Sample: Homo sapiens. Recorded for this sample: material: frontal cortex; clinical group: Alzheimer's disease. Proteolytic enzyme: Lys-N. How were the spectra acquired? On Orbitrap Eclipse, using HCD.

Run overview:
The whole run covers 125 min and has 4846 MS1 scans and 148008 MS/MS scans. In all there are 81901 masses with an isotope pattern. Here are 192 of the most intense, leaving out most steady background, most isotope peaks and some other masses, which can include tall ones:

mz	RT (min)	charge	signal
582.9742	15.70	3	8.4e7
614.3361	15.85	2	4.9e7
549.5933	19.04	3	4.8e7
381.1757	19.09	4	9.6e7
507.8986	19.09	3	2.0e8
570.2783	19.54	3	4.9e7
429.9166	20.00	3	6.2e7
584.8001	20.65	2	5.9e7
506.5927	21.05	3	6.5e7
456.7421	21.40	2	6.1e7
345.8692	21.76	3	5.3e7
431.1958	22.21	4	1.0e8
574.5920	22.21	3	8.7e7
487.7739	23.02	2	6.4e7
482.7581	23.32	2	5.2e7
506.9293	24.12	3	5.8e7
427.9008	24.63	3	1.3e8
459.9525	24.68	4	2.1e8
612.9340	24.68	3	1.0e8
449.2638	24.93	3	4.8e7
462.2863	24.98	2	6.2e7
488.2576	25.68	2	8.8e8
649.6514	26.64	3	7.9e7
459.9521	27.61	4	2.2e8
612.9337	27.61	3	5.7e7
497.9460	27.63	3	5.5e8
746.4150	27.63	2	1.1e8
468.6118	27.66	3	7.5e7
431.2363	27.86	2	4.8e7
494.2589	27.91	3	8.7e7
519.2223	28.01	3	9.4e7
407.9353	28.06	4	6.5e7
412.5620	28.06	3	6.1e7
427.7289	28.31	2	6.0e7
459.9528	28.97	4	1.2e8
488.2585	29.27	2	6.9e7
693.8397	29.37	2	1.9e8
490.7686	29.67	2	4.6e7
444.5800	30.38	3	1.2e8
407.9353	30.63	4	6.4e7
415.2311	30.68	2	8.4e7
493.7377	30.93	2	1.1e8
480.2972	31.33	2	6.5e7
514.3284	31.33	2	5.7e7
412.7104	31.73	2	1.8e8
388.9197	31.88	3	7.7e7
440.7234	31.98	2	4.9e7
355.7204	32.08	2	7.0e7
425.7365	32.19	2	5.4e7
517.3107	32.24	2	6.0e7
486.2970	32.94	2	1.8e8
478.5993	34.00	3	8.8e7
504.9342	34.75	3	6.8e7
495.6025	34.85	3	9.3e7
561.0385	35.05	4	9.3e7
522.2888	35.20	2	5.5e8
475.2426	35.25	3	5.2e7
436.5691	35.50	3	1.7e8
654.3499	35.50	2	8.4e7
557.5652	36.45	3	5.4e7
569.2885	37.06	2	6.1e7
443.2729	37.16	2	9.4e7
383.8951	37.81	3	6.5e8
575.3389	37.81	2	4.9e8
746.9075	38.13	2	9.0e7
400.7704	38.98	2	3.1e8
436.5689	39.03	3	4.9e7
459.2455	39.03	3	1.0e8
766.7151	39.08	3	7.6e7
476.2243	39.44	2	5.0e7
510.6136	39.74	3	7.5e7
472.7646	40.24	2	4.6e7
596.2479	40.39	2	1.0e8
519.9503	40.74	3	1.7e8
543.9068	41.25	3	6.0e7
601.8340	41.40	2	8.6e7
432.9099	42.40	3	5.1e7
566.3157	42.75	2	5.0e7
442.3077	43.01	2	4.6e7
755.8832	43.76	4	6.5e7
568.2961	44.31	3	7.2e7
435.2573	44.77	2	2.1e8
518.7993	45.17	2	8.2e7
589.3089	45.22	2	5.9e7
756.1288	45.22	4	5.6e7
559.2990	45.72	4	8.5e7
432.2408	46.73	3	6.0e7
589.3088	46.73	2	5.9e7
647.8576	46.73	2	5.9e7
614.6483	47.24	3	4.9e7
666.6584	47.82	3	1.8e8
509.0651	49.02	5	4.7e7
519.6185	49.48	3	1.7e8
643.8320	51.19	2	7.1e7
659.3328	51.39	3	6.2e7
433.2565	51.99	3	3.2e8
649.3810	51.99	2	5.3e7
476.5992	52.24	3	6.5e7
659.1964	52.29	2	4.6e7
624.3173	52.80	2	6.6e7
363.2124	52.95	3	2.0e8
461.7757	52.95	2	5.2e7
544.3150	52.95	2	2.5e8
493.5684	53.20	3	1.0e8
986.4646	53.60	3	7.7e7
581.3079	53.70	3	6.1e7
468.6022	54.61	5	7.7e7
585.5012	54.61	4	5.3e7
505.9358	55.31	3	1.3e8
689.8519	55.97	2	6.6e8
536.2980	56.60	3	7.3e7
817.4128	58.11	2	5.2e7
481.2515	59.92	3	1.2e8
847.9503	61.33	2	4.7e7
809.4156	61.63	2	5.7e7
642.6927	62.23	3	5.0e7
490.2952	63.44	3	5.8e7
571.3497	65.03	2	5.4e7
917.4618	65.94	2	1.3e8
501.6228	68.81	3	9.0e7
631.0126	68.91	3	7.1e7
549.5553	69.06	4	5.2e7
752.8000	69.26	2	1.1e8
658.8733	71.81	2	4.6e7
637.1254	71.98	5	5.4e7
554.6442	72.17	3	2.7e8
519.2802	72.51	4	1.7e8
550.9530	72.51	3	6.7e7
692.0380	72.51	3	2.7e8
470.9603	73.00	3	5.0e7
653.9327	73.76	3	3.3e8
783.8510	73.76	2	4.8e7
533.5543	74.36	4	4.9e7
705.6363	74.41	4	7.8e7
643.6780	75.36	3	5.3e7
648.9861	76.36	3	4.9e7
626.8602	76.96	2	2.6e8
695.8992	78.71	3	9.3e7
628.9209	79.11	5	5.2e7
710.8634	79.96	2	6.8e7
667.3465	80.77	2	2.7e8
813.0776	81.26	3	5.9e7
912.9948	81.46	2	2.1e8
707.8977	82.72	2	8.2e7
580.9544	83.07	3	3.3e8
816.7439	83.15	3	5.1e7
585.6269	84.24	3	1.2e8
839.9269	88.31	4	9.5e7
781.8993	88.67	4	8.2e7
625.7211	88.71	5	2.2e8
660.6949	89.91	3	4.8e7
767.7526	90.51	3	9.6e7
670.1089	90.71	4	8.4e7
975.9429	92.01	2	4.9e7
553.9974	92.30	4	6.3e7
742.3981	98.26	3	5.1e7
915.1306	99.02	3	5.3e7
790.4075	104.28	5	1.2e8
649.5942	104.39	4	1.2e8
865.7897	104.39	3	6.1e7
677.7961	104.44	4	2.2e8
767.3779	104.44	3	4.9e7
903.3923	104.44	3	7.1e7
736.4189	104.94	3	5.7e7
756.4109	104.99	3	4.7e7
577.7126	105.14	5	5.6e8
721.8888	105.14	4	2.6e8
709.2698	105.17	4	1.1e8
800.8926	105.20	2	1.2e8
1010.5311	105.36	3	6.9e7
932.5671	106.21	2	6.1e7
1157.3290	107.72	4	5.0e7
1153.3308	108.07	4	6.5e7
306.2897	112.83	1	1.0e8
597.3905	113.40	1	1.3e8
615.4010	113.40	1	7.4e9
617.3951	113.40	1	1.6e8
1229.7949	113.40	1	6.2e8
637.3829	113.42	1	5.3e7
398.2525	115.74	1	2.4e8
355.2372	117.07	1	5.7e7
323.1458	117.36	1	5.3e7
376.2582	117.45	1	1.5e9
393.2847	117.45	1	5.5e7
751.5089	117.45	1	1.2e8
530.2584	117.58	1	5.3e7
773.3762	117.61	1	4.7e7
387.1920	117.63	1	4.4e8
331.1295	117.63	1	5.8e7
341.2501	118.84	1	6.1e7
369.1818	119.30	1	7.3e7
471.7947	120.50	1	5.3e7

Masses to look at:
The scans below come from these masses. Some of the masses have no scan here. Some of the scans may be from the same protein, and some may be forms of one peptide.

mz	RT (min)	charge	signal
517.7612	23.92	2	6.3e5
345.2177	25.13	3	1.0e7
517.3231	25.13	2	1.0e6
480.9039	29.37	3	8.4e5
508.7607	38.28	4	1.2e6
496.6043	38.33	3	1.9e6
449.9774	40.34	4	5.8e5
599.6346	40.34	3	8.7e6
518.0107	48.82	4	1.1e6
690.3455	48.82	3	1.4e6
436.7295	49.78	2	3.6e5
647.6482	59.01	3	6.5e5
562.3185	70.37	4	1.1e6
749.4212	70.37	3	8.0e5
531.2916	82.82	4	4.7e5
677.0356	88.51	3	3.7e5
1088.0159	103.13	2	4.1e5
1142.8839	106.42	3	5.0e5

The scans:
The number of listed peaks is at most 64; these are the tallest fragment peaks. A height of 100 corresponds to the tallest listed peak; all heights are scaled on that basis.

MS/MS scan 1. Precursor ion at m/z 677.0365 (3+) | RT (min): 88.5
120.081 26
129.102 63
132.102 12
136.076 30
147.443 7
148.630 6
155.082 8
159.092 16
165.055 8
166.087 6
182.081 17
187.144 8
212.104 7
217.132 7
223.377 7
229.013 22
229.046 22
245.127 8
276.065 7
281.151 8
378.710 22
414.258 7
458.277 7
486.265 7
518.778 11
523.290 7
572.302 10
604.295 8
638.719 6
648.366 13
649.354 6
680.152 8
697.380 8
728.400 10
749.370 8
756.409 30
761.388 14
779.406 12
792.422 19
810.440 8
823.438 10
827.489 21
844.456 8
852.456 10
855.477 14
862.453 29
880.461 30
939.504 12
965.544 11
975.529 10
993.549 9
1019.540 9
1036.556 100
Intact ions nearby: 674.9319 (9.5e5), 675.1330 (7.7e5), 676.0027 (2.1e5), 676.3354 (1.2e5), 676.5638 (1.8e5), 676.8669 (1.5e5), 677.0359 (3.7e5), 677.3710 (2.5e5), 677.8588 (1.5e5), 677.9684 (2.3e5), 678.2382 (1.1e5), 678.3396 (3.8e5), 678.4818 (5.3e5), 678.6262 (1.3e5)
Proposed peptide: KLTAYAMTIPFVRQQVY, firm, 99%
From: Trifunctional enzyme subunit alpha, mitochondrial (HADHA, P40939)
Identified fragments:
120.081 26 imm F
129.102 63 unassigned
132.102 12 unassigned
136.076 30 imm Y
147.443 7 unassigned
148.630 6 unassigned
155.082 8 unassigned
159.092 16 unassigned
165.055 8 unassigned
166.087 6 unassigned
182.081 17 y1
187.144 8 unassigned
212.104 7 unassigned
217.132 7 int. PF-CO
223.377 7 unassigned
229.013 22 unassigned
229.046 22 unassigned
245.127 8 int. PF
276.065 7 unassigned
281.151 8 y2
378.710 22 unassigned
414.258 7 unassigned
458.277 7 unassigned
486.265 7 unassigned
518.778 11 y8²⁺
523.290 7 unassigned
572.302 10 unassigned
604.295 8 unassigned
638.719 6 unassigned
648.366 13 b6
649.354 6 unassigned
680.152 8 unassigned
697.380 8 unassigned
728.400 10 unassigned
749.370 8 unassigned
756.409 30 int. PFVRQQ
761.388 14 b7-H2O
779.406 12 b7
792.422 19 y6
810.440 8 unassigned
823.438 10 unassigned
827.489 21 unassigned
844.456 8 unassigned
852.456 10 unassigned
855.477 14 unassigned
862.453 29 b8-H2O
880.461 30 b8
939.504 12 y7
965.544 11 a9
975.529 10 b9-H2O
993.549 9 b9
1019.540 9 y8-NH3
1036.556 100 y8

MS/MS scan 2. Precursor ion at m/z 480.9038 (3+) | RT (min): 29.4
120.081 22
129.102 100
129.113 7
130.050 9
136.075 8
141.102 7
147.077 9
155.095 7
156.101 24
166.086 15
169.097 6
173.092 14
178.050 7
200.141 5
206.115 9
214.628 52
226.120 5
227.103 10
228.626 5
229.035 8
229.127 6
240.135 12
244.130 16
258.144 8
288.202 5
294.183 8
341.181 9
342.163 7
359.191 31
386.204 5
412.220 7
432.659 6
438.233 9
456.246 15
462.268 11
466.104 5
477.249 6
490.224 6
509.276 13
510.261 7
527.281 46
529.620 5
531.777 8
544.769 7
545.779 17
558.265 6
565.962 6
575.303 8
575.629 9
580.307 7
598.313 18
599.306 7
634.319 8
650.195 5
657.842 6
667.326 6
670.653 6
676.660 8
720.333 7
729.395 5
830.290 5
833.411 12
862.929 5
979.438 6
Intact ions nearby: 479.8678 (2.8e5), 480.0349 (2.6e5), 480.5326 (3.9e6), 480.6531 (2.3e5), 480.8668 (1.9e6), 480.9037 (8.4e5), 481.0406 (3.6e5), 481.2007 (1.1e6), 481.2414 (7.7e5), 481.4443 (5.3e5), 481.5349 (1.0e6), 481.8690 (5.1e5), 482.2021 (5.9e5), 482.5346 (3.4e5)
Proposed peptide: KDYKAEEDPAKF, good, 90%
From: Phosphatidylinositol transfer protein alpha isoform (PITPNA, Q00169)
Identified fragments:
120.081 22 imm F
129.102 100 unassigned
129.113 7 unassigned
130.050 9 unassigned
136.075 8 imm Y
141.102 7 unassigned
147.077 9 unassigned
155.095 7 unassigned
156.101 24 unassigned
166.086 15 y1
169.097 6 unassigned
173.092 14 unassigned
178.050 7 unassigned
200.141 5 unassigned
206.115 9 unassigned
214.628 52 unassigned
226.120 5 b2-H2O
227.103 10 b2-NH3
228.626 5 unassigned
229.035 8 unassigned
229.127 6 unassigned
240.135 12 unassigned
244.130 16 b2
258.144 8 unassigned
288.202 5 unassigned
294.183 8 y2
341.181 9 unassigned
342.163 7 unassigned
359.191 31 unassigned
386.204 5 unassigned
412.220 7 unassigned
432.659 6 unassigned
438.233 9 unassigned
456.246 15 unassigned
462.268 11 y4
466.104 5 unassigned
477.249 6 unassigned
490.224 6 b8²⁺
509.276 13 unassigned
510.261 7 unassigned
527.281 46 unassigned
529.620 5 unassigned
531.777 8 unassigned
544.769 7 unassigned
545.779 17 unassigned
558.265 6 unassigned
565.962 6 unassigned
575.303 8 unassigned
575.629 9 unassigned
580.307 7 unassigned
598.313 18 unassigned
599.306 7 unassigned
634.319 8 unassigned
650.195 5 unassigned
657.842 6 unassigned
667.326 6 unassigned
670.653 6 unassigned
676.660 8 unassigned
720.333 7 unassigned
729.395 5 unassigned
830.290 5 unassigned
833.411 12 unassigned
862.929 5 unassigned
979.438 6 b8

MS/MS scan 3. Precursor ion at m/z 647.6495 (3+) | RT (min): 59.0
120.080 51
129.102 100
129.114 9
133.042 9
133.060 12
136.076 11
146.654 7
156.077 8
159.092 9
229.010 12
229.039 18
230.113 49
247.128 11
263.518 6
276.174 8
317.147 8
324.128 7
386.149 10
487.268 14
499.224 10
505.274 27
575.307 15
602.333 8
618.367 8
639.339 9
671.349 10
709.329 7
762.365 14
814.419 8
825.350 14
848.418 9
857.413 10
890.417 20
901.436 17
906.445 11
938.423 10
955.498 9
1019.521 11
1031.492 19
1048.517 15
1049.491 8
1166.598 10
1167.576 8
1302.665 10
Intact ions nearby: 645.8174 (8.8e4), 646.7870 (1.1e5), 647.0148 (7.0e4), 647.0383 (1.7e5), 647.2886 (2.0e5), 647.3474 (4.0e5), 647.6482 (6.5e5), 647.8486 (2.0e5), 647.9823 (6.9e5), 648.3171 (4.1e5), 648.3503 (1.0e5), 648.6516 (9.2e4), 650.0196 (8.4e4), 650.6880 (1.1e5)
Proposed peptide: KQFTPC[Carbamidomethyl]QLLADHANSPN, firm, 99%
From: Trifunctional enzyme subunit alpha, mitochondrial (HADHA, P40939)
Identified fragments:
120.080 51 b2-H2O²⁺
129.102 100 unassigned
129.114 9 unassigned
133.042 9 imm C(cam)
133.060 12 y1
136.076 11 unassigned
146.654 7 unassigned
156.077 8 unassigned
159.092 9 unassigned
229.010 12 unassigned
229.039 18 unassigned
230.113 49 y2
247.128 11 unassigned
263.518 6 unassigned
276.174 8 unassigned
317.147 8 y3
324.128 7 int. ADH
386.149 10 int. PC[Carbamidomethyl]Q
487.268 14 b4-H2O
499.224 10 unassigned
505.274 27 b4
575.307 15 unassigned
602.333 8 b5
618.367 8 unassigned
639.339 9 unassigned
671.349 10 unassigned
709.329 7 unassigned
762.365 14 b6
814.419 8 unassigned
825.350 14 y8
848.418 9 unassigned
857.413 10 unassigned
890.417 20 b7
901.436 17 unassigned
906.445 11 unassigned
938.423 10 y9
955.498 9 unassigned
1019.521 11 unassigned
1031.492 19 unassigned
1048.517 15 unassigned
1049.491 8 unassigned
1166.598 10 unassigned
1167.576 8 unassigned
1302.665 10 b11

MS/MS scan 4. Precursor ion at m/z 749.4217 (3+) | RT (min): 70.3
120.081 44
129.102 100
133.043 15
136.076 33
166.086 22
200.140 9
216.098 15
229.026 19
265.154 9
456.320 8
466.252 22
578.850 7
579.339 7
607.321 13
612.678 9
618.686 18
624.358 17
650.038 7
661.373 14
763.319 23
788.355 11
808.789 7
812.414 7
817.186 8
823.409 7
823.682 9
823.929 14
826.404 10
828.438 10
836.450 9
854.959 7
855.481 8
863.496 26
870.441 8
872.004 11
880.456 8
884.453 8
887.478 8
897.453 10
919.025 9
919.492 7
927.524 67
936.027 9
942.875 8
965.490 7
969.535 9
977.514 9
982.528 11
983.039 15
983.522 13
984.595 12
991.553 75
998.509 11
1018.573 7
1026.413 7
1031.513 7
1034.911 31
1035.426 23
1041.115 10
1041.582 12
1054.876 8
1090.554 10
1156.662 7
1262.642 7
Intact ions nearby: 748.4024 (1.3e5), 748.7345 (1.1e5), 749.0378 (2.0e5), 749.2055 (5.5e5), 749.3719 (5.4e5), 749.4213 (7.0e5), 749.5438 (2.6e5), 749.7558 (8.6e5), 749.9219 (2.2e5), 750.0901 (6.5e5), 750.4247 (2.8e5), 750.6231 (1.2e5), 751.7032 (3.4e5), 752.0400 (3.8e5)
Proposed peptide: KTILKDATLTALDRGQQQVF, good, 90%
From: Trifunctional enzyme subunit alpha, mitochondrial (HADHA, P40939)
Identified fragments:
120.081 44 imm F
129.102 100 unassigned
133.043 15 unassigned
136.076 33 unassigned
166.086 22 y1
200.140 9 unassigned
216.098 15 unassigned
229.026 19 unassigned
265.154 9 y2
456.320 8 b4
466.252 22 unassigned
578.850 7 b11²⁺
579.339 7 unassigned
607.321 13 unassigned
612.678 9 unassigned
618.686 18 unassigned
624.358 17 unassigned
650.038 7 unassigned
661.373 14 unassigned
763.319 23 unassigned
788.355 11 unassigned
808.789 7 unassigned
812.414 7 unassigned
817.186 8 unassigned
823.409 7 y15-NH3²⁺
823.682 9 unassigned
823.929 14 unassigned
826.404 10 unassigned
828.438 10 unassigned
836.450 9 unassigned
854.959 7 unassigned
855.481 8 unassigned
863.496 26 b16²⁺
870.441 8 unassigned
872.004 11 unassigned
880.456 8 unassigned
884.453 8 unassigned
887.478 8 unassigned
897.453 10 unassigned
919.025 9 unassigned
919.492 7 unassigned
927.524 67 b17²⁺
936.027 9 unassigned
942.875 8 unassigned
965.490 7 unassigned
969.535 9 unassigned
977.514 9 unassigned
982.528 11 unassigned
983.039 15 b18-NH3²⁺
983.522 13 unassigned
984.595 12 b9
991.553 75 b18²⁺
998.509 11 unassigned
1018.573 7 unassigned
1026.413 7 unassigned
1031.513 7 unassigned
1034.911 31 unassigned
1035.426 23 unassigned
1041.115 10 unassigned
1041.582 12 unassigned
1054.876 8 unassigned
1090.554 10 y9
1156.662 7 unassigned
1262.642 7 y11

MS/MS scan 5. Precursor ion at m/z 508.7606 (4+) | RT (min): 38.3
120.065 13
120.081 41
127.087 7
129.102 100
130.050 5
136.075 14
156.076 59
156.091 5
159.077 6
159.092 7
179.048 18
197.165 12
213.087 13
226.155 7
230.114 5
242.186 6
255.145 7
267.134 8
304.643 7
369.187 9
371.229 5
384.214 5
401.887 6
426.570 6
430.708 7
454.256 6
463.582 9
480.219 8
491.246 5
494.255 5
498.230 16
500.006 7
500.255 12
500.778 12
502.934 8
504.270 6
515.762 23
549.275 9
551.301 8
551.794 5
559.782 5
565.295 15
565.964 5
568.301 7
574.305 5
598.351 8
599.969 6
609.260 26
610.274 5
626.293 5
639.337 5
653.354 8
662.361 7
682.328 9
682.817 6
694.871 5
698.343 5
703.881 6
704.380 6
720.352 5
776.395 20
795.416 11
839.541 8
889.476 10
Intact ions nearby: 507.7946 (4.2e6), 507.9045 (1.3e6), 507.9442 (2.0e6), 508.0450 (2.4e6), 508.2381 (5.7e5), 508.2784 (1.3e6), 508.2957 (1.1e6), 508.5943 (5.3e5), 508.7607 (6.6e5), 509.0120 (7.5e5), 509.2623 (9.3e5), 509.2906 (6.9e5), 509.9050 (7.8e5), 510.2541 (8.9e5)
Proposed peptide: KIETWHKPDLGTQENVH, firm, 99%
From: Phosphatidylinositol transfer protein alpha isoform (PITPNA, Q00169)
Identified fragments:
120.065 13 unassigned
120.081 41 unassigned
127.087 7 unassigned
129.102 100 unassigned
130.050 5 unassigned
136.075 14 unassigned
156.076 59 y1
156.091 5 unassigned
159.077 6 unassigned
159.092 7 imm W
179.048 18 unassigned
197.165 12 unassigned
213.087 13 unassigned
226.155 7 unassigned
230.114 5 unassigned
242.186 6 b2
255.145 7 y2
267.134 8 unassigned
304.643 7 y5-H2O²⁺
369.187 9 y3
371.229 5 b3
384.214 5 unassigned
401.887 6 unassigned
426.570 6 unassigned
430.708 7 unassigned
454.256 6 unassigned
463.582 9 unassigned
480.219 8 y4-H2O
491.246 5 unassigned
494.255 5 unassigned
498.230 16 y4
500.006 7 unassigned
500.255 12 unassigned
500.778 12 unassigned
502.934 8 unassigned
504.270 6 unassigned
515.762 23 unassigned
549.275 9 unassigned
551.301 8 unassigned
551.794 5 unassigned
559.782 5 b9-NH3²⁺
565.295 15 unassigned
565.964 5 unassigned
568.301 7 b9²⁺
574.305 5 unassigned
598.351 8 unassigned
599.969 6 unassigned
609.260 26 y5-NH3
610.274 5 unassigned
626.293 5 y5
639.337 5 unassigned
653.354 8 b11²⁺
662.361 7 unassigned
682.328 9 unassigned
682.817 6 unassigned
694.871 5 b12-H2O²⁺
698.343 5 unassigned
703.881 6 b12²⁺
704.380 6 b12²⁺ M+1
720.352 5 unassigned
776.395 20 unassigned
795.416 11 b6
839.541 8 unassigned
889.476 10 unassigned

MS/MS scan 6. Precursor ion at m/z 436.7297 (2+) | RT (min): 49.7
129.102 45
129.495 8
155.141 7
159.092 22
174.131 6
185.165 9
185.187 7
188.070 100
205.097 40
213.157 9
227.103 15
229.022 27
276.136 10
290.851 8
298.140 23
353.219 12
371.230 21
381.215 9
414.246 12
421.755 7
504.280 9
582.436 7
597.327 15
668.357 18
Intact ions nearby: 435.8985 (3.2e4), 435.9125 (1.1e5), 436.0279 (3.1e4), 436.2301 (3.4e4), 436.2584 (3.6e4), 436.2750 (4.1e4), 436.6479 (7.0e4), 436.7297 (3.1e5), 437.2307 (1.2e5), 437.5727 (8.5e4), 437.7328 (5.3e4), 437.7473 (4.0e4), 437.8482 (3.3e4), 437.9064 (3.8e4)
Proposed peptide: KLEPEAW, good, 95%
From: Phosphatidylinositol transfer protein alpha isoform (PITPNA, Q00169)
Identified fragments:
129.102 45 unassigned
129.495 8 unassigned
155.141 7 unassigned
159.092 22 imm W
174.131 6 unassigned
185.165 9 unassigned
185.187 7 unassigned
188.070 100 unassigned
205.097 40 y1
213.157 9 unassigned
227.103 15 unassigned
229.022 27 unassigned
276.136 10 y2
290.851 8 unassigned
298.140 23 int. PEA
353.219 12 b3-H2O
371.230 21 b3
381.215 9 unassigned
414.246 12 unassigned
421.755 7 unassigned
504.280 9 unassigned
582.436 7 unassigned
597.327 15 b5
668.357 18 b6

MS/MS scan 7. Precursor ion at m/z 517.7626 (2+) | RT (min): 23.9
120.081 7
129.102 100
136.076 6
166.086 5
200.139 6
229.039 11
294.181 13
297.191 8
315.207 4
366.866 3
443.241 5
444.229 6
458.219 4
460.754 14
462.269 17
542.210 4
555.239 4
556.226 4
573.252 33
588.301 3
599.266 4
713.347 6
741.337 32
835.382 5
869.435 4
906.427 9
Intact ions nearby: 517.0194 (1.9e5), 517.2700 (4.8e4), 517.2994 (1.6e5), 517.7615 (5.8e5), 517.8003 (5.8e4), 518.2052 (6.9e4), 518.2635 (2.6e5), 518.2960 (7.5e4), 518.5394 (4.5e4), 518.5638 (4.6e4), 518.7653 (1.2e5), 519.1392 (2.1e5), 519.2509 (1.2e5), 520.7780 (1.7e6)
Against scan 2, the neutral mass is about 406.18 Da lighter. The peaks in common include scan 2's y1, y2 and y4. Shifted by that mass: that scan's b8 to 573.25 (b5 here).
Proposed peptide: KAEEDPAKF, firm, 99%
From: Phosphatidylinositol transfer protein alpha isoform (PITPNA, Q00169)
Identified fragments:
120.081 7 imm F
129.102 100 unassigned
136.076 6 unassigned
166.086 5 y1
200.139 6 b2
229.039 11 unassigned
294.181 13 y2
297.191 8 int. PAK
315.207 4 unassigned
366.866 3 unassigned
443.241 5 unassigned
444.229 6 unassigned
458.219 4 b4
460.754 14 unassigned
462.269 17 y4
542.210 4 unassigned
555.239 4 b5-H2O
556.226 4 b5-NH3
573.252 33 b5
588.301 3 unassigned
599.266 4 unassigned
713.347 6 a7
741.337 32 b7
835.382 5 y7
869.435 4 b8
906.427 9 y8

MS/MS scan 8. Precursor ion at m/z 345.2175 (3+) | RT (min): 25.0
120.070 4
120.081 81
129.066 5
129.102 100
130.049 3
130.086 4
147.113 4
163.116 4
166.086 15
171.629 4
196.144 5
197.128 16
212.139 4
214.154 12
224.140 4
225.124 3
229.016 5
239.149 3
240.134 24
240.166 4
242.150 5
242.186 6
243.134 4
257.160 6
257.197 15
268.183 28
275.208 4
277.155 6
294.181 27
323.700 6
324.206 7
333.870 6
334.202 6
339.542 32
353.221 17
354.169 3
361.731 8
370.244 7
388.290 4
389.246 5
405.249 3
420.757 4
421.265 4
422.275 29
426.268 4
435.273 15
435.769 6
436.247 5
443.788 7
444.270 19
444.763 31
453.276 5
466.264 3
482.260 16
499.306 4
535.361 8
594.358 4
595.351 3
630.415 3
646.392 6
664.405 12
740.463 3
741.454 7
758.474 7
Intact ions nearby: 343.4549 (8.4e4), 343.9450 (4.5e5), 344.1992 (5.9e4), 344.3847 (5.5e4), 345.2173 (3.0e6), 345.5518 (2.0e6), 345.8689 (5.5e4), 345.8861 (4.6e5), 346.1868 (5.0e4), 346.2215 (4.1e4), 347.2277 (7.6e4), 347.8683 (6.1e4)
Proposed peptide: KQIEIKKF, firm, 99%
From: Gap junction alpha-1 protein (GJA1, P17302)
Identified fragments:
120.070 4 unassigned
120.081 81 b2-H2O²⁺
129.066 5 unassigned
129.102 100 unassigned
130.049 3 unassigned
130.086 4 unassigned
147.113 4 unassigned
163.116 4 unassigned
166.086 15 y1
171.629 4 unassigned
196.144 5 unassigned
197.128 16 unassigned
212.139 4 unassigned
214.154 12 int. QI-CO
224.140 4 unassigned
225.124 3 int. IE-H2O
229.016 5 unassigned
239.149 3 b2-H2O
240.134 24 b2-NH3
240.166 4 unassigned
242.150 5 int. QI
242.186 6 int. IK
243.134 4 int. IE
257.160 6 b2
257.197 15 int. KK
268.183 28 y4²⁺
275.208 4 unassigned
277.155 6 y2-NH3
294.181 27 y2
323.700 6 y5-H2O²⁺
324.206 7 unassigned
333.870 6 unassigned
334.202 6 unassigned
339.542 32 precursor-NH3³⁺
353.221 17 b3-NH3
354.169 3 unassigned
361.731 8 b6-H2O²⁺
370.244 7 b3
388.290 4 unassigned
389.246 5 y6²⁺
405.249 3 y3-NH3
420.757 4 unassigned
421.265 4 unassigned
422.275 29 y3
426.268 4 b7-NH3²⁺
435.273 15 unassigned
435.769 6 unassigned
436.247 5 unassigned
443.788 7 unassigned
444.270 19 y7-H2O²⁺
444.763 31 y7-NH3²⁺
453.276 5 y7²⁺
466.264 3 unassigned
482.260 16 b4-NH3
499.306 4 unassigned
535.361 8 y4
594.358 4 b5-H2O
595.351 3 b5-NH3
630.415 3 unassigned
646.392 6 y5-H2O
664.405 12 y5
740.463 3 b6
741.454 7 unassigned
758.474 7 unassigned

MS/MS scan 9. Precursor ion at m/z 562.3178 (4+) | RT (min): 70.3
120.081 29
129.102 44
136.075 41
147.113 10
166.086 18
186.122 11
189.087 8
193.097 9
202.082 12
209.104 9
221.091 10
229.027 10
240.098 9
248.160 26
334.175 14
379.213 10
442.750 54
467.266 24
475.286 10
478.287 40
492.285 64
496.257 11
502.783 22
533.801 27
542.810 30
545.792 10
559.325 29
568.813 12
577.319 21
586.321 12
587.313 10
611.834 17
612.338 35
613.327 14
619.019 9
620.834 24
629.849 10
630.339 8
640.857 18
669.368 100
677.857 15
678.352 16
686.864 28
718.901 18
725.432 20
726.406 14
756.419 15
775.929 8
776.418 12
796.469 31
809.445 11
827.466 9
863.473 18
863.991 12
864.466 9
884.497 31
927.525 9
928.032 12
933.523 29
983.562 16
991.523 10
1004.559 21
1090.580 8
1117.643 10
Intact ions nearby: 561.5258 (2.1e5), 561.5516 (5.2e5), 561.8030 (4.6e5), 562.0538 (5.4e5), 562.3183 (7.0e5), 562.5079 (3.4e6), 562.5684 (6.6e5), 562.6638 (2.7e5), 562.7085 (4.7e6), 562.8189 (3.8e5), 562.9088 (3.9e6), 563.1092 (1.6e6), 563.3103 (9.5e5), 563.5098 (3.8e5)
Proposed peptide: KTILKDATLTALDRGQQQVF, tentative, 60%; or other, tentative, 40%
From: Trifunctional enzyme subunit alpha, mitochondrial (HADHA, P40939), if the peptide is right
Identified fragments:
120.081 29 imm F
129.102 44 unassigned
136.075 41 unassigned
147.113 10 unassigned
166.086 18 y1
186.122 11 unassigned
189.087 8 unassigned
193.097 9 unassigned
202.082 12 unassigned
209.104 9 unassigned
221.091 10 unassigned
229.027 10 unassigned
240.098 9 unassigned
248.160 26 unassigned
334.175 14 unassigned
379.213 10 unassigned
442.750 54 unassigned
467.266 24 unassigned
475.286 10 unassigned
478.287 40 unassigned
492.285 64 unassigned
496.257 11 unassigned
502.783 22 unassigned
533.801 27 unassigned
542.810 30 unassigned
545.792 10 y9²⁺
559.325 29 unassigned
568.813 12 unassigned
577.319 21 unassigned
586.321 12 unassigned
587.313 10 unassigned
611.834 17 unassigned
612.338 35 unassigned
613.327 14 unassigned
619.019 9 unassigned
620.834 24 unassigned
629.849 10 unassigned
630.339 8 unassigned
640.857 18 unassigned
669.368 100 unassigned
677.857 15 unassigned
678.352 16 unassigned
686.864 28 unassigned
718.901 18 unassigned
725.432 20 unassigned
726.406 14 unassigned
756.419 15 unassigned
775.929 8 unassigned
776.418 12 unassigned
796.469 31 unassigned
809.445 11 unassigned
827.466 9 unassigned
863.473 18 unassigned
863.991 12 unassigned
864.466 9 unassigned
884.497 31 unassigned
927.525 9 b17²⁺
928.032 12 b17²⁺ M+1
933.523 29 unassigned
983.562 16 unassigned
991.523 10 unassigned
1004.559 21 unassigned
1090.580 8 y9
1117.643 10 unassigned
Probably mixed in: KDGRISVAGVTSSNVGYLAHAIHQVTK [z=5] - y1 147.11, y2 248.16, y4 475.29, y6 725.43, y7 796.47, b9 884.50, y8 933.52, b10 983.56, y9 1004.56, y10 1117.64

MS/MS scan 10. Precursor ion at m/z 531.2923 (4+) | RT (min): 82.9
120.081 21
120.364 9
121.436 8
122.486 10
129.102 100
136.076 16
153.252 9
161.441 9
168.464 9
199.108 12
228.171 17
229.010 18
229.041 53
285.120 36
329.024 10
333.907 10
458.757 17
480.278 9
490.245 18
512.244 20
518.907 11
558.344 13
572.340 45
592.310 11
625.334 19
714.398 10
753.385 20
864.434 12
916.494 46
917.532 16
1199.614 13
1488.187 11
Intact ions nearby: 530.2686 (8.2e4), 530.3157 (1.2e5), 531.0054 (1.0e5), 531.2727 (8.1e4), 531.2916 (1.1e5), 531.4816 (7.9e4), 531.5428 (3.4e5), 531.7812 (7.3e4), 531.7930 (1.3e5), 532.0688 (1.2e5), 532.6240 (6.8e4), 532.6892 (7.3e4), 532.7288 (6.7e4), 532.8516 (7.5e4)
Proposed peptide: KVPTFVRMLAPEGALNIHE, good, 90%
From: Phosphatidylinositol transfer protein alpha isoform (PITPNA, Q00169)
Identified fragments:
120.081 21 imm F
120.364 9 unassigned
121.436 8 unassigned
122.486 10 unassigned
129.102 100 unassigned
136.076 16 unassigned
153.252 9 unassigned
161.441 9 unassigned
168.464 9 unassigned
199.108 12 unassigned
228.171 17 b2
229.010 18 unassigned
229.041 53 unassigned
285.120 36 y2
329.024 10 unassigned
333.907 10 unassigned
458.757 17 unassigned
480.278 9 b8²⁺
490.245 18 y9²⁺
512.244 20 y4
518.907 11 unassigned
558.344 13 unassigned
572.340 45 b10²⁺
592.310 11 unassigned
625.334 19 y5
714.398 10 unassigned
753.385 20 y7
864.434 12 unassigned
916.494 46 unassigned
917.532 16 unassigned
1199.614 13 unassigned
1488.187 11 unassigned

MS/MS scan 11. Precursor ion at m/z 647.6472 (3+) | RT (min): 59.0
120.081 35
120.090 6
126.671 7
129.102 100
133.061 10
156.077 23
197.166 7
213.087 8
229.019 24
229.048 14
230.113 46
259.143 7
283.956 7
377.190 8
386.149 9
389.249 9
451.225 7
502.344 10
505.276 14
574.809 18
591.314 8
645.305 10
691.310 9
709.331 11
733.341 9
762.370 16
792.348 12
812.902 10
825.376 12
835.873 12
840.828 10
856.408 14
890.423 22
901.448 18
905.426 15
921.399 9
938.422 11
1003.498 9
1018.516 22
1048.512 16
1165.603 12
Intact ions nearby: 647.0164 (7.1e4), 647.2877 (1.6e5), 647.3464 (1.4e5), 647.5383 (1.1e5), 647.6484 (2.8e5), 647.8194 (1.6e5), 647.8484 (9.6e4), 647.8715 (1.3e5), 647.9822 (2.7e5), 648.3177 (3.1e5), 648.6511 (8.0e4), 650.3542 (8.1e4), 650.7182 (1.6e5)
Same precursor as scan 3 and at about the same time. Recurring here: that scan's b4, b6, b7, y1, y2 and y9.
Proposed peptide: KQFTPC[Carbamidomethyl]QLLADHANSPN, good, 90%
From: Trifunctional enzyme subunit alpha, mitochondrial (HADHA, P40939)
Identified fragments:
120.081 35 b2-H2O²⁺
120.090 6 unassigned
126.671 7 unassigned
129.102 100 unassigned
133.061 10 y1
156.077 23 unassigned
197.166 7 unassigned
213.087 8 y2-NH3
229.019 24 unassigned
229.048 14 unassigned
230.113 46 y2
259.143 7 unassigned
283.956 7 unassigned
377.190 8 unassigned
386.149 9 int. PC[Carbamidomethyl]Q
389.249 9 unassigned
451.225 7 unassigned
502.344 10 unassigned
505.276 14 b4
574.809 18 unassigned
591.314 8 unassigned
645.305 10 unassigned
691.310 9 unassigned
709.331 11 unassigned
733.341 9 unassigned
762.370 16 b6
792.348 12 unassigned
812.902 10 b14²⁺
825.376 12 unassigned
835.873 12 unassigned
840.828 10 unassigned
856.408 14 b15²⁺
890.423 22 b7
901.448 18 unassigned
905.426 15 unassigned
921.399 9 y9-NH3
938.422 11 y9
1003.498 9 b8
1018.516 22 unassigned
1048.512 16 unassigned
1165.603 12 unassigned

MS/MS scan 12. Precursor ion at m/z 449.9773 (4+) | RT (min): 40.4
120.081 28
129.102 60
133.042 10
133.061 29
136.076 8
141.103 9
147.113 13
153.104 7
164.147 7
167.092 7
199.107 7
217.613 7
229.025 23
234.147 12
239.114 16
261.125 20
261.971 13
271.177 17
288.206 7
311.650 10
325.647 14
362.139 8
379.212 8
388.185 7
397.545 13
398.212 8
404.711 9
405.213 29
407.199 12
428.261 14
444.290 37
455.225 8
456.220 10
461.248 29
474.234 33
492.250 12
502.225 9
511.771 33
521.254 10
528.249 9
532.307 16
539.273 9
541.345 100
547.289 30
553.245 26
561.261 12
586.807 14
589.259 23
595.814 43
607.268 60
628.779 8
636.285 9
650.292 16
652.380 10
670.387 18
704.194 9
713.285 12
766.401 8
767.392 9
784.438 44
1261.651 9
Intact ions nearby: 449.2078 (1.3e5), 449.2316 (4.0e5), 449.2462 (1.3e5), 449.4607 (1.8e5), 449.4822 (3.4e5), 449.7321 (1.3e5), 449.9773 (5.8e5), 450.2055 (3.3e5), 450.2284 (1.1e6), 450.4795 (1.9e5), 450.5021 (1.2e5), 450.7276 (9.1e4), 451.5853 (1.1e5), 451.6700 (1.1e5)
Proposed peptide: KFESDPATHNEPGVRL, firm, 99%
From: Septin-11 (SEPTIN11, Q9NVA2)
Identified fragments:
120.081 28 imm F
129.102 60 unassigned
133.042 10 unassigned
133.061 29 unassigned
136.076 8 unassigned
141.103 9 unassigned
147.113 13 unassigned
153.104 7 unassigned
164.147 7 unassigned
167.092 7 unassigned
199.107 7 unassigned
217.613 7 unassigned
229.025 23 unassigned
234.147 12 unassigned
239.114 16 int. TH
261.125 20 unassigned
261.971 13 unassigned
271.177 17 y5²⁺
288.206 7 y2
311.650 10 unassigned
325.647 14 unassigned
362.139 8 unassigned
379.212 8 unassigned
388.185 7 b7²⁺
397.545 13 y11³⁺
398.212 8 unassigned
404.711 9 unassigned
405.213 29 b3
407.199 12 unassigned
428.261 14 unassigned
444.290 37 y4
455.225 8 unassigned
456.220 10 unassigned
461.248 29 y8²⁺
474.234 33 b4-H2O
492.250 12 b4
502.225 9 unassigned
511.771 33 y9²⁺
521.254 10 unassigned
528.249 9 unassigned
532.307 16 unassigned
539.273 9 unassigned
541.345 100 y5
547.289 30 y10²⁺
553.245 26 unassigned
561.261 12 unassigned
586.807 14 y11-H2O²⁺
589.259 23 b5-H2O
595.814 43 y11²⁺
607.268 60 b5
628.779 8 b11²⁺
636.285 9 unassigned
650.292 16 int. PATHNE
652.380 10 y6-H2O
670.387 18 y6
704.194 9 unassigned
713.285 12 unassigned
766.401 8 unassigned
767.392 9 y7-NH3
784.438 44 y7
1261.651 9 unassigned

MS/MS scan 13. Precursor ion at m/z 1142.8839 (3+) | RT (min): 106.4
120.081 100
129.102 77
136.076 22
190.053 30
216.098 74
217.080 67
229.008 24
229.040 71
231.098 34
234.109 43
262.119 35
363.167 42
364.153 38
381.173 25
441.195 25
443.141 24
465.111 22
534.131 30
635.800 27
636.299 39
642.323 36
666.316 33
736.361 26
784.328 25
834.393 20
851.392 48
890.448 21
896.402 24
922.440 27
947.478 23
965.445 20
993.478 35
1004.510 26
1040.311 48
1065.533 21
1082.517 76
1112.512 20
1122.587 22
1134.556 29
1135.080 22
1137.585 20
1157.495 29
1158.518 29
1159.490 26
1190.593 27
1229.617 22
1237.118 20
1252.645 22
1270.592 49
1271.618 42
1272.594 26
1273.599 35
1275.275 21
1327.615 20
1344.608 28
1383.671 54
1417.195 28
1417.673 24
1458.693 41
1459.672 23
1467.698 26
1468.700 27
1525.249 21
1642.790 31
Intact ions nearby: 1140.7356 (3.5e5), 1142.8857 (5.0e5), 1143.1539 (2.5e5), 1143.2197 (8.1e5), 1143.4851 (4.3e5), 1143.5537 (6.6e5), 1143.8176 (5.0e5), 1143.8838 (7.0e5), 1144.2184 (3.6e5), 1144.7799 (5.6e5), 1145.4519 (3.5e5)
Proposed peptide: KSTSQGFC[Carbamidomethyl]FNILC[Carbamidomethyl]VGETGIGKSTLMDTLFNT, good, 90%
From: Septin-11 (SEPTIN11, Q9NVA2)
Identified fragments:
120.081 100 imm F
129.102 77 unassigned
136.076 22 unassigned
190.053 30 unassigned
216.098 74 y2-H2O
217.080 67 y2-NH3
229.008 24 unassigned
229.040 71 unassigned
231.098 34 unassigned
234.109 43 y2
262.119 35 unassigned
363.167 42 y3-H2O
364.153 38 y3-NH3
381.173 25 y3
441.195 25 unassigned
443.141 24 unassigned
465.111 22 unassigned
534.131 30 unassigned
635.800 27 b11²⁺
636.299 39 b11²⁺ M+1
642.323 36 unassigned
666.316 33 unassigned
736.361 26 b7
784.328 25 unassigned
834.393 20 unassigned
851.392 48 unassigned
890.448 21 unassigned
896.402 24 b8
922.440 27 unassigned
947.478 23 unassigned
965.445 20 b17²⁺
993.478 35 unassigned
1004.510 26 unassigned
1040.311 48 unassigned
1065.533 21 unassigned
1082.517 76 unassigned
1112.512 20 unassigned
1122.587 22 unassigned
1134.556 29 b21-NH3²⁺
1135.080 22 unassigned
1137.585 20 unassigned
1157.495 29 b10
1158.518 29 unassigned
1159.490 26 unassigned
1190.593 27 unassigned
1229.617 22 unassigned
1237.118 20 b23²⁺
1252.645 22 y11-H2O
1270.592 49 b11
1271.618 42 unassigned
1272.594 26 unassigned
1273.599 35 unassigned
1275.275 21 unassigned
1327.615 20 unassigned
1344.608 28 unassigned
1383.671 54 b12
1417.195 28 unassigned
1417.673 24 unassigned
1458.693 41 b27-NH3²⁺
1459.672 23 unassigned
1467.698 26 unassigned
1468.700 27 unassigned
1525.249 21 unassigned
1642.790 31 b14

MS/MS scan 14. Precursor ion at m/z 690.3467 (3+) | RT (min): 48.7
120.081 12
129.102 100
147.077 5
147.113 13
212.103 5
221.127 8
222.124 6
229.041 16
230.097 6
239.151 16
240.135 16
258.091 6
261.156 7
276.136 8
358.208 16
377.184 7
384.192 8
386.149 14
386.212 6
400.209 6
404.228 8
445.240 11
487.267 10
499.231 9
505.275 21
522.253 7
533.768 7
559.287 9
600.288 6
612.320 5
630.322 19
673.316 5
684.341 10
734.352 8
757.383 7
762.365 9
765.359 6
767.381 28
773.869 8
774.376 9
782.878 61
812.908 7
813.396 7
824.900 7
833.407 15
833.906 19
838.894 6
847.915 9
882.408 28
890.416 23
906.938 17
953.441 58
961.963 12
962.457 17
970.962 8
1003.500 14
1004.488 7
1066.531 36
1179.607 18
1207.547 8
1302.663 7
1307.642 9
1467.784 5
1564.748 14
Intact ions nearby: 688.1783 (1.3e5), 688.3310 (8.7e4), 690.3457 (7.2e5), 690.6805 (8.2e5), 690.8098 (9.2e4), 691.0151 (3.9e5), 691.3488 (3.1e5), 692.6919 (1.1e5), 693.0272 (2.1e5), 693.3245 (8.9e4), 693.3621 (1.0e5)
Against scan 3, this peptide measures about 128.09 Da heavier. The peaks in common include scan 3's b4, b6, b7 and b11. Shifted by that mass: scan 3's y1 to 261.16 (y2 here), y2 to 358.21 (y3 here), y3 to 445.24 (y4 here), y8 to 953.44 (y9 here), y9 to 1066.53 (y10 here).
Proposed peptide: KQFTPC[Carbamidomethyl]QLLADHANSPNK, firm, 99%
From: Trifunctional enzyme subunit alpha, mitochondrial (HADHA, P40939)
Identified fragments:
120.081 12 b2-H2O²⁺
129.102 100 y1-H2O
147.077 5 unassigned
147.113 13 y1
212.103 5 int. PN
221.127 8 unassigned
222.124 6 unassigned
229.041 16 unassigned
230.097 6 int. PC[Carbamidomethyl]-CO
239.151 16 b2-H2O
240.135 16 b2-NH3
258.091 6 int. PC[Carbamidomethyl]
261.156 7 y2
276.136 8 int. QF
358.208 16 y3
377.184 7 int. QFT
384.192 8 y7²⁺
386.149 14 int. PC[Carbamidomethyl]Q
386.212 6 b3-H2O
400.209 6 unassigned
404.228 8 b3
445.240 11 y4
487.267 10 b4-H2O
499.231 9 int. PC[Carbamidomethyl]QL
505.275 21 b4
522.253 7 unassigned
533.768 7 y10²⁺
559.287 9 y5
600.288 6 unassigned
612.320 5 int. PC[Carbamidomethyl]QLL
630.322 19 y6
673.316 5 unassigned
684.341 10 precursor-H2O³⁺
734.352 8 y13²⁺
757.383 7 unassigned
762.365 9 b6
765.359 6 unassigned
767.381 28 y7
773.869 8 y14-H2O²⁺
774.376 9 y14-NH3²⁺
782.878 61 y14²⁺
812.908 7 b14²⁺
813.396 7 unassigned
824.900 7 y15-NH3²⁺
833.407 15 y15²⁺
833.906 19 y15²⁺ M+1
838.894 6 unassigned
847.915 9 unassigned
882.408 28 y8
890.416 23 b7
906.938 17 y16²⁺
953.441 58 y9
961.963 12 b17²⁺
962.457 17 y17-NH3²⁺
970.962 8 y17²⁺
1003.500 14 b8
1004.488 7 unassigned
1066.531 36 y10
1179.607 18 y11
1207.547 8 unassigned
1302.663 7 b11
1307.642 9 unassigned
1467.784 5 unassigned
1564.748 14 y14

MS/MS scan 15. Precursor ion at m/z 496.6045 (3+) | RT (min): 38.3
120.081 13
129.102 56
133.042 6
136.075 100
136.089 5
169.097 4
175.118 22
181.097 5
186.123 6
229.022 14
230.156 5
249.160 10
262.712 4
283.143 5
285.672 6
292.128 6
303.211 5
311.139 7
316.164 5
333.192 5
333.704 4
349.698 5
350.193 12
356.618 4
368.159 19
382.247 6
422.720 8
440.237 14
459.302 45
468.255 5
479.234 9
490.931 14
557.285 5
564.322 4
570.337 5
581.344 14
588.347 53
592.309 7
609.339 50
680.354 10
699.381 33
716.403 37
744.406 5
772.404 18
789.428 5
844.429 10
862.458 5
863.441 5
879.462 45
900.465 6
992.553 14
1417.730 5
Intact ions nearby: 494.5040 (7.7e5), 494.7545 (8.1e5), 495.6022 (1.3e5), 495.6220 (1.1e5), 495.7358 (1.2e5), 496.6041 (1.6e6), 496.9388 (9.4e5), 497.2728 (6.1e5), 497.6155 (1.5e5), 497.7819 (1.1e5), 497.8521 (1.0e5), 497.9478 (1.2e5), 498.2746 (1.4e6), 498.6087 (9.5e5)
Proposed peptide: KGFYIYQEGVKR, firm, 99%
From: Trifunctional enzyme subunit alpha, mitochondrial (HADHA, P40939)
Identified fragments:
120.081 13 imm F
129.102 56 unassigned
133.042 6 unassigned
136.075 100 imm Y
136.089 5 unassigned
169.097 4 b2-NH3
175.118 22 y1
181.097 5 unassigned
186.123 6 b2
229.022 14 unassigned
230.156 5 y4²⁺
249.160 10 unassigned
262.712 4 unassigned
283.143 5 int. FY-CO
285.672 6 y5-H2O²⁺
292.128 6 int. YQ
303.211 5 y2
311.139 7 int. FY
316.164 5 b3-NH3
333.192 5 b3
333.704 4 unassigned
349.698 5 y6-H2O²⁺
350.193 12 y6-NH3²⁺
356.618 4 unassigned
368.159 19 int. GFY
382.247 6 unassigned
422.720 8 unassigned
440.237 14 y7²⁺
459.302 45 y4
468.255 5 unassigned
479.234 9 b4-NH3
490.931 14 precursor-NH3³⁺
557.285 5 unassigned
564.322 4 unassigned
570.337 5 y5-H2O
581.344 14 a5
588.347 53 y5
592.309 7 b5-NH3
609.339 50 b5
680.354 10 y11²⁺
699.381 33 y6-NH3
716.403 37 y6
744.406 5 precursor²⁺
772.404 18 b6
789.428 5 unassigned
844.429 10 unassigned
862.458 5 unassigned
863.441 5 unassigned
879.462 45 y7
900.465 6 b7
992.553 14 y8
1417.730 5 unassigned

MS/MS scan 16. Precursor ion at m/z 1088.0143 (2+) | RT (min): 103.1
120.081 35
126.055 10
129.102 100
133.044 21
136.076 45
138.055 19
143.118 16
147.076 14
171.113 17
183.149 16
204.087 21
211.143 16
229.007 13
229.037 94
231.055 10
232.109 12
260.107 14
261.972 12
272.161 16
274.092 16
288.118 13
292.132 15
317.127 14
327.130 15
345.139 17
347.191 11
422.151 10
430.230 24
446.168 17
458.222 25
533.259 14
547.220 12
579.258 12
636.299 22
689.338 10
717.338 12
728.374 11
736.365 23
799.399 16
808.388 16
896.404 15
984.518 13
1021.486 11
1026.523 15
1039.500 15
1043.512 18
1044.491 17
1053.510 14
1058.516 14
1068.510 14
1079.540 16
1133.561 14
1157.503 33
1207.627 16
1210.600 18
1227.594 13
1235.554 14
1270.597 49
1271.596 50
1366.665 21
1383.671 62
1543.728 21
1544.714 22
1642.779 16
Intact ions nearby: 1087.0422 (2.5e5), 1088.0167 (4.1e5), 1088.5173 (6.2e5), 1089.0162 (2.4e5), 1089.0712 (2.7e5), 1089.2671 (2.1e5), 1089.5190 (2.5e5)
Against scan 13, the neutral mass is about 1251.62 Da lighter. Recurring here: scan 13's b7, b8, b10, b11, b12 and b14.
Proposed peptide: KSTSQGFC[Carbamidomethyl]FNILC[Carbamidomethyl]VGETGIG, good, 90%
From: Septin-11 (SEPTIN11, Q9NVA2)
Identified fragments:
120.081 35 imm F
126.055 10 unassigned
129.102 100 unassigned
133.044 21 imm C(cam)
136.076 45 unassigned
138.055 19 unassigned
143.118 16 unassigned
147.076 14 unassigned
171.113 17 y2-H2O
183.149 16 unassigned
204.087 21 unassigned
211.143 16 unassigned
229.007 13 unassigned
229.037 94 unassigned
231.055 10 unassigned
232.109 12 unassigned
260.107 14 unassigned
261.972 12 unassigned
272.161 16 int. TGI
274.092 16 unassigned
288.118 13 int. GET
292.132 15 unassigned
317.127 14 int. C[Carbamidomethyl]VG
327.130 15 unassigned
345.139 17 unassigned
347.191 11 y4
422.151 10 int. C[Carbamidomethyl]FN
430.230 24 unassigned
446.168 17 unassigned
458.222 25 y5-H2O
533.259 14 y6
547.220 12 unassigned
579.258 12 b10²⁺
636.299 22 unassigned
689.338 10 unassigned
717.338 12 unassigned
728.374 11 unassigned
736.365 23 b7
799.399 16 unassigned
808.388 16 unassigned
896.404 15 b8
984.518 13 unassigned
1021.486 11 unassigned
1026.523 15 unassigned
1039.500 15 unassigned
1043.512 18 unassigned
1044.491 17 unassigned
1053.510 14 unassigned
1058.516 14 unassigned
1068.510 14 unassigned
1079.540 16 unassigned
1133.561 14 unassigned
1157.503 33 b10
1207.627 16 unassigned
1210.600 18 unassigned
1227.594 13 unassigned
1235.554 14 unassigned
1270.597 49 b11
1271.596 50 b11 M+1
1366.665 21 b12-NH3
1383.671 62 b12
1543.728 21 b13
1544.714 22 unassigned
1642.779 16 b14

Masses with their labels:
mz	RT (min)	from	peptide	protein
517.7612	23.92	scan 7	KAEEDPAKF	PITPNA
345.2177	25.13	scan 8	KQIEIKKF	GJA1
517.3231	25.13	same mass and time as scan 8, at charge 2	KQIEIKKF	GJA1
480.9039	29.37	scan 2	KDYKAEEDPAKF	PITPNA
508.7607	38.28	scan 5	KIETWHKPDLGTQENVH	PITPNA
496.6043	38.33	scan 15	KGFYIYQEGVKR	HADHA
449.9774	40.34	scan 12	KFESDPATHNEPGVRL	SEPTIN11
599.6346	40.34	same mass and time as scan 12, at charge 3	KFESDPATHNEPGVRL	SEPTIN11
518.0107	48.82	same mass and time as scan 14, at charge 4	KQFTPC[Carbamidomethyl]QLLADHANSPNK	HADHA
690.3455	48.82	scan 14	KQFTPC[Carbamidomethyl]QLLADHANSPNK	HADHA
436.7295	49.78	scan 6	KLEPEAW	PITPNA
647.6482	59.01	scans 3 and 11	KQFTPC[Carbamidomethyl]QLLADHANSPN	HADHA
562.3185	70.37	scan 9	KTILKDATLTALDRGQQQVF (uncertain)	HADHA, if the peptide is right
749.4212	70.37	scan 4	KTILKDATLTALDRGQQQVF	HADHA
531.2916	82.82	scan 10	KVPTFVRMLAPEGALNIHE	PITPNA
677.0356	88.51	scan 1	KLTAYAMTIPFVRQQVY	HADHA
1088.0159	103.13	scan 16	KSTSQGFC[Carbamidomethyl]FNILC[Carbamidomethyl]VGETGIG	SEPTIN11
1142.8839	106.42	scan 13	KSTSQGFC[Carbamidomethyl]FNILC[Carbamidomethyl]VGETGIGKSTLMDTLFNT	SEPTIN11

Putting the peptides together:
- Scans 1, 3, 4, 11, 14 and 15: 5 peptides of Trifunctional enzyme subunit alpha, mitochondrial (HADHA, P40939). These scans cover residues 267-283, 386-405, 634-645 and 742-759 of its 763 residues. Scan 9 may belong here too.
- Scans 2, 5, 6, 7 and 10: 5 peptides of Phosphatidylinositol transfer protein alpha isoform (PITPNA, Q00169). These scans cover residues 67-85, 110-133 and 152-163 of its 270 residues.
- Scans 12, 13 and 16: 3 peptides of Septin-11 (SEPTIN11, Q9NVA2). These scans cover residues 34-80 of its 429 residues.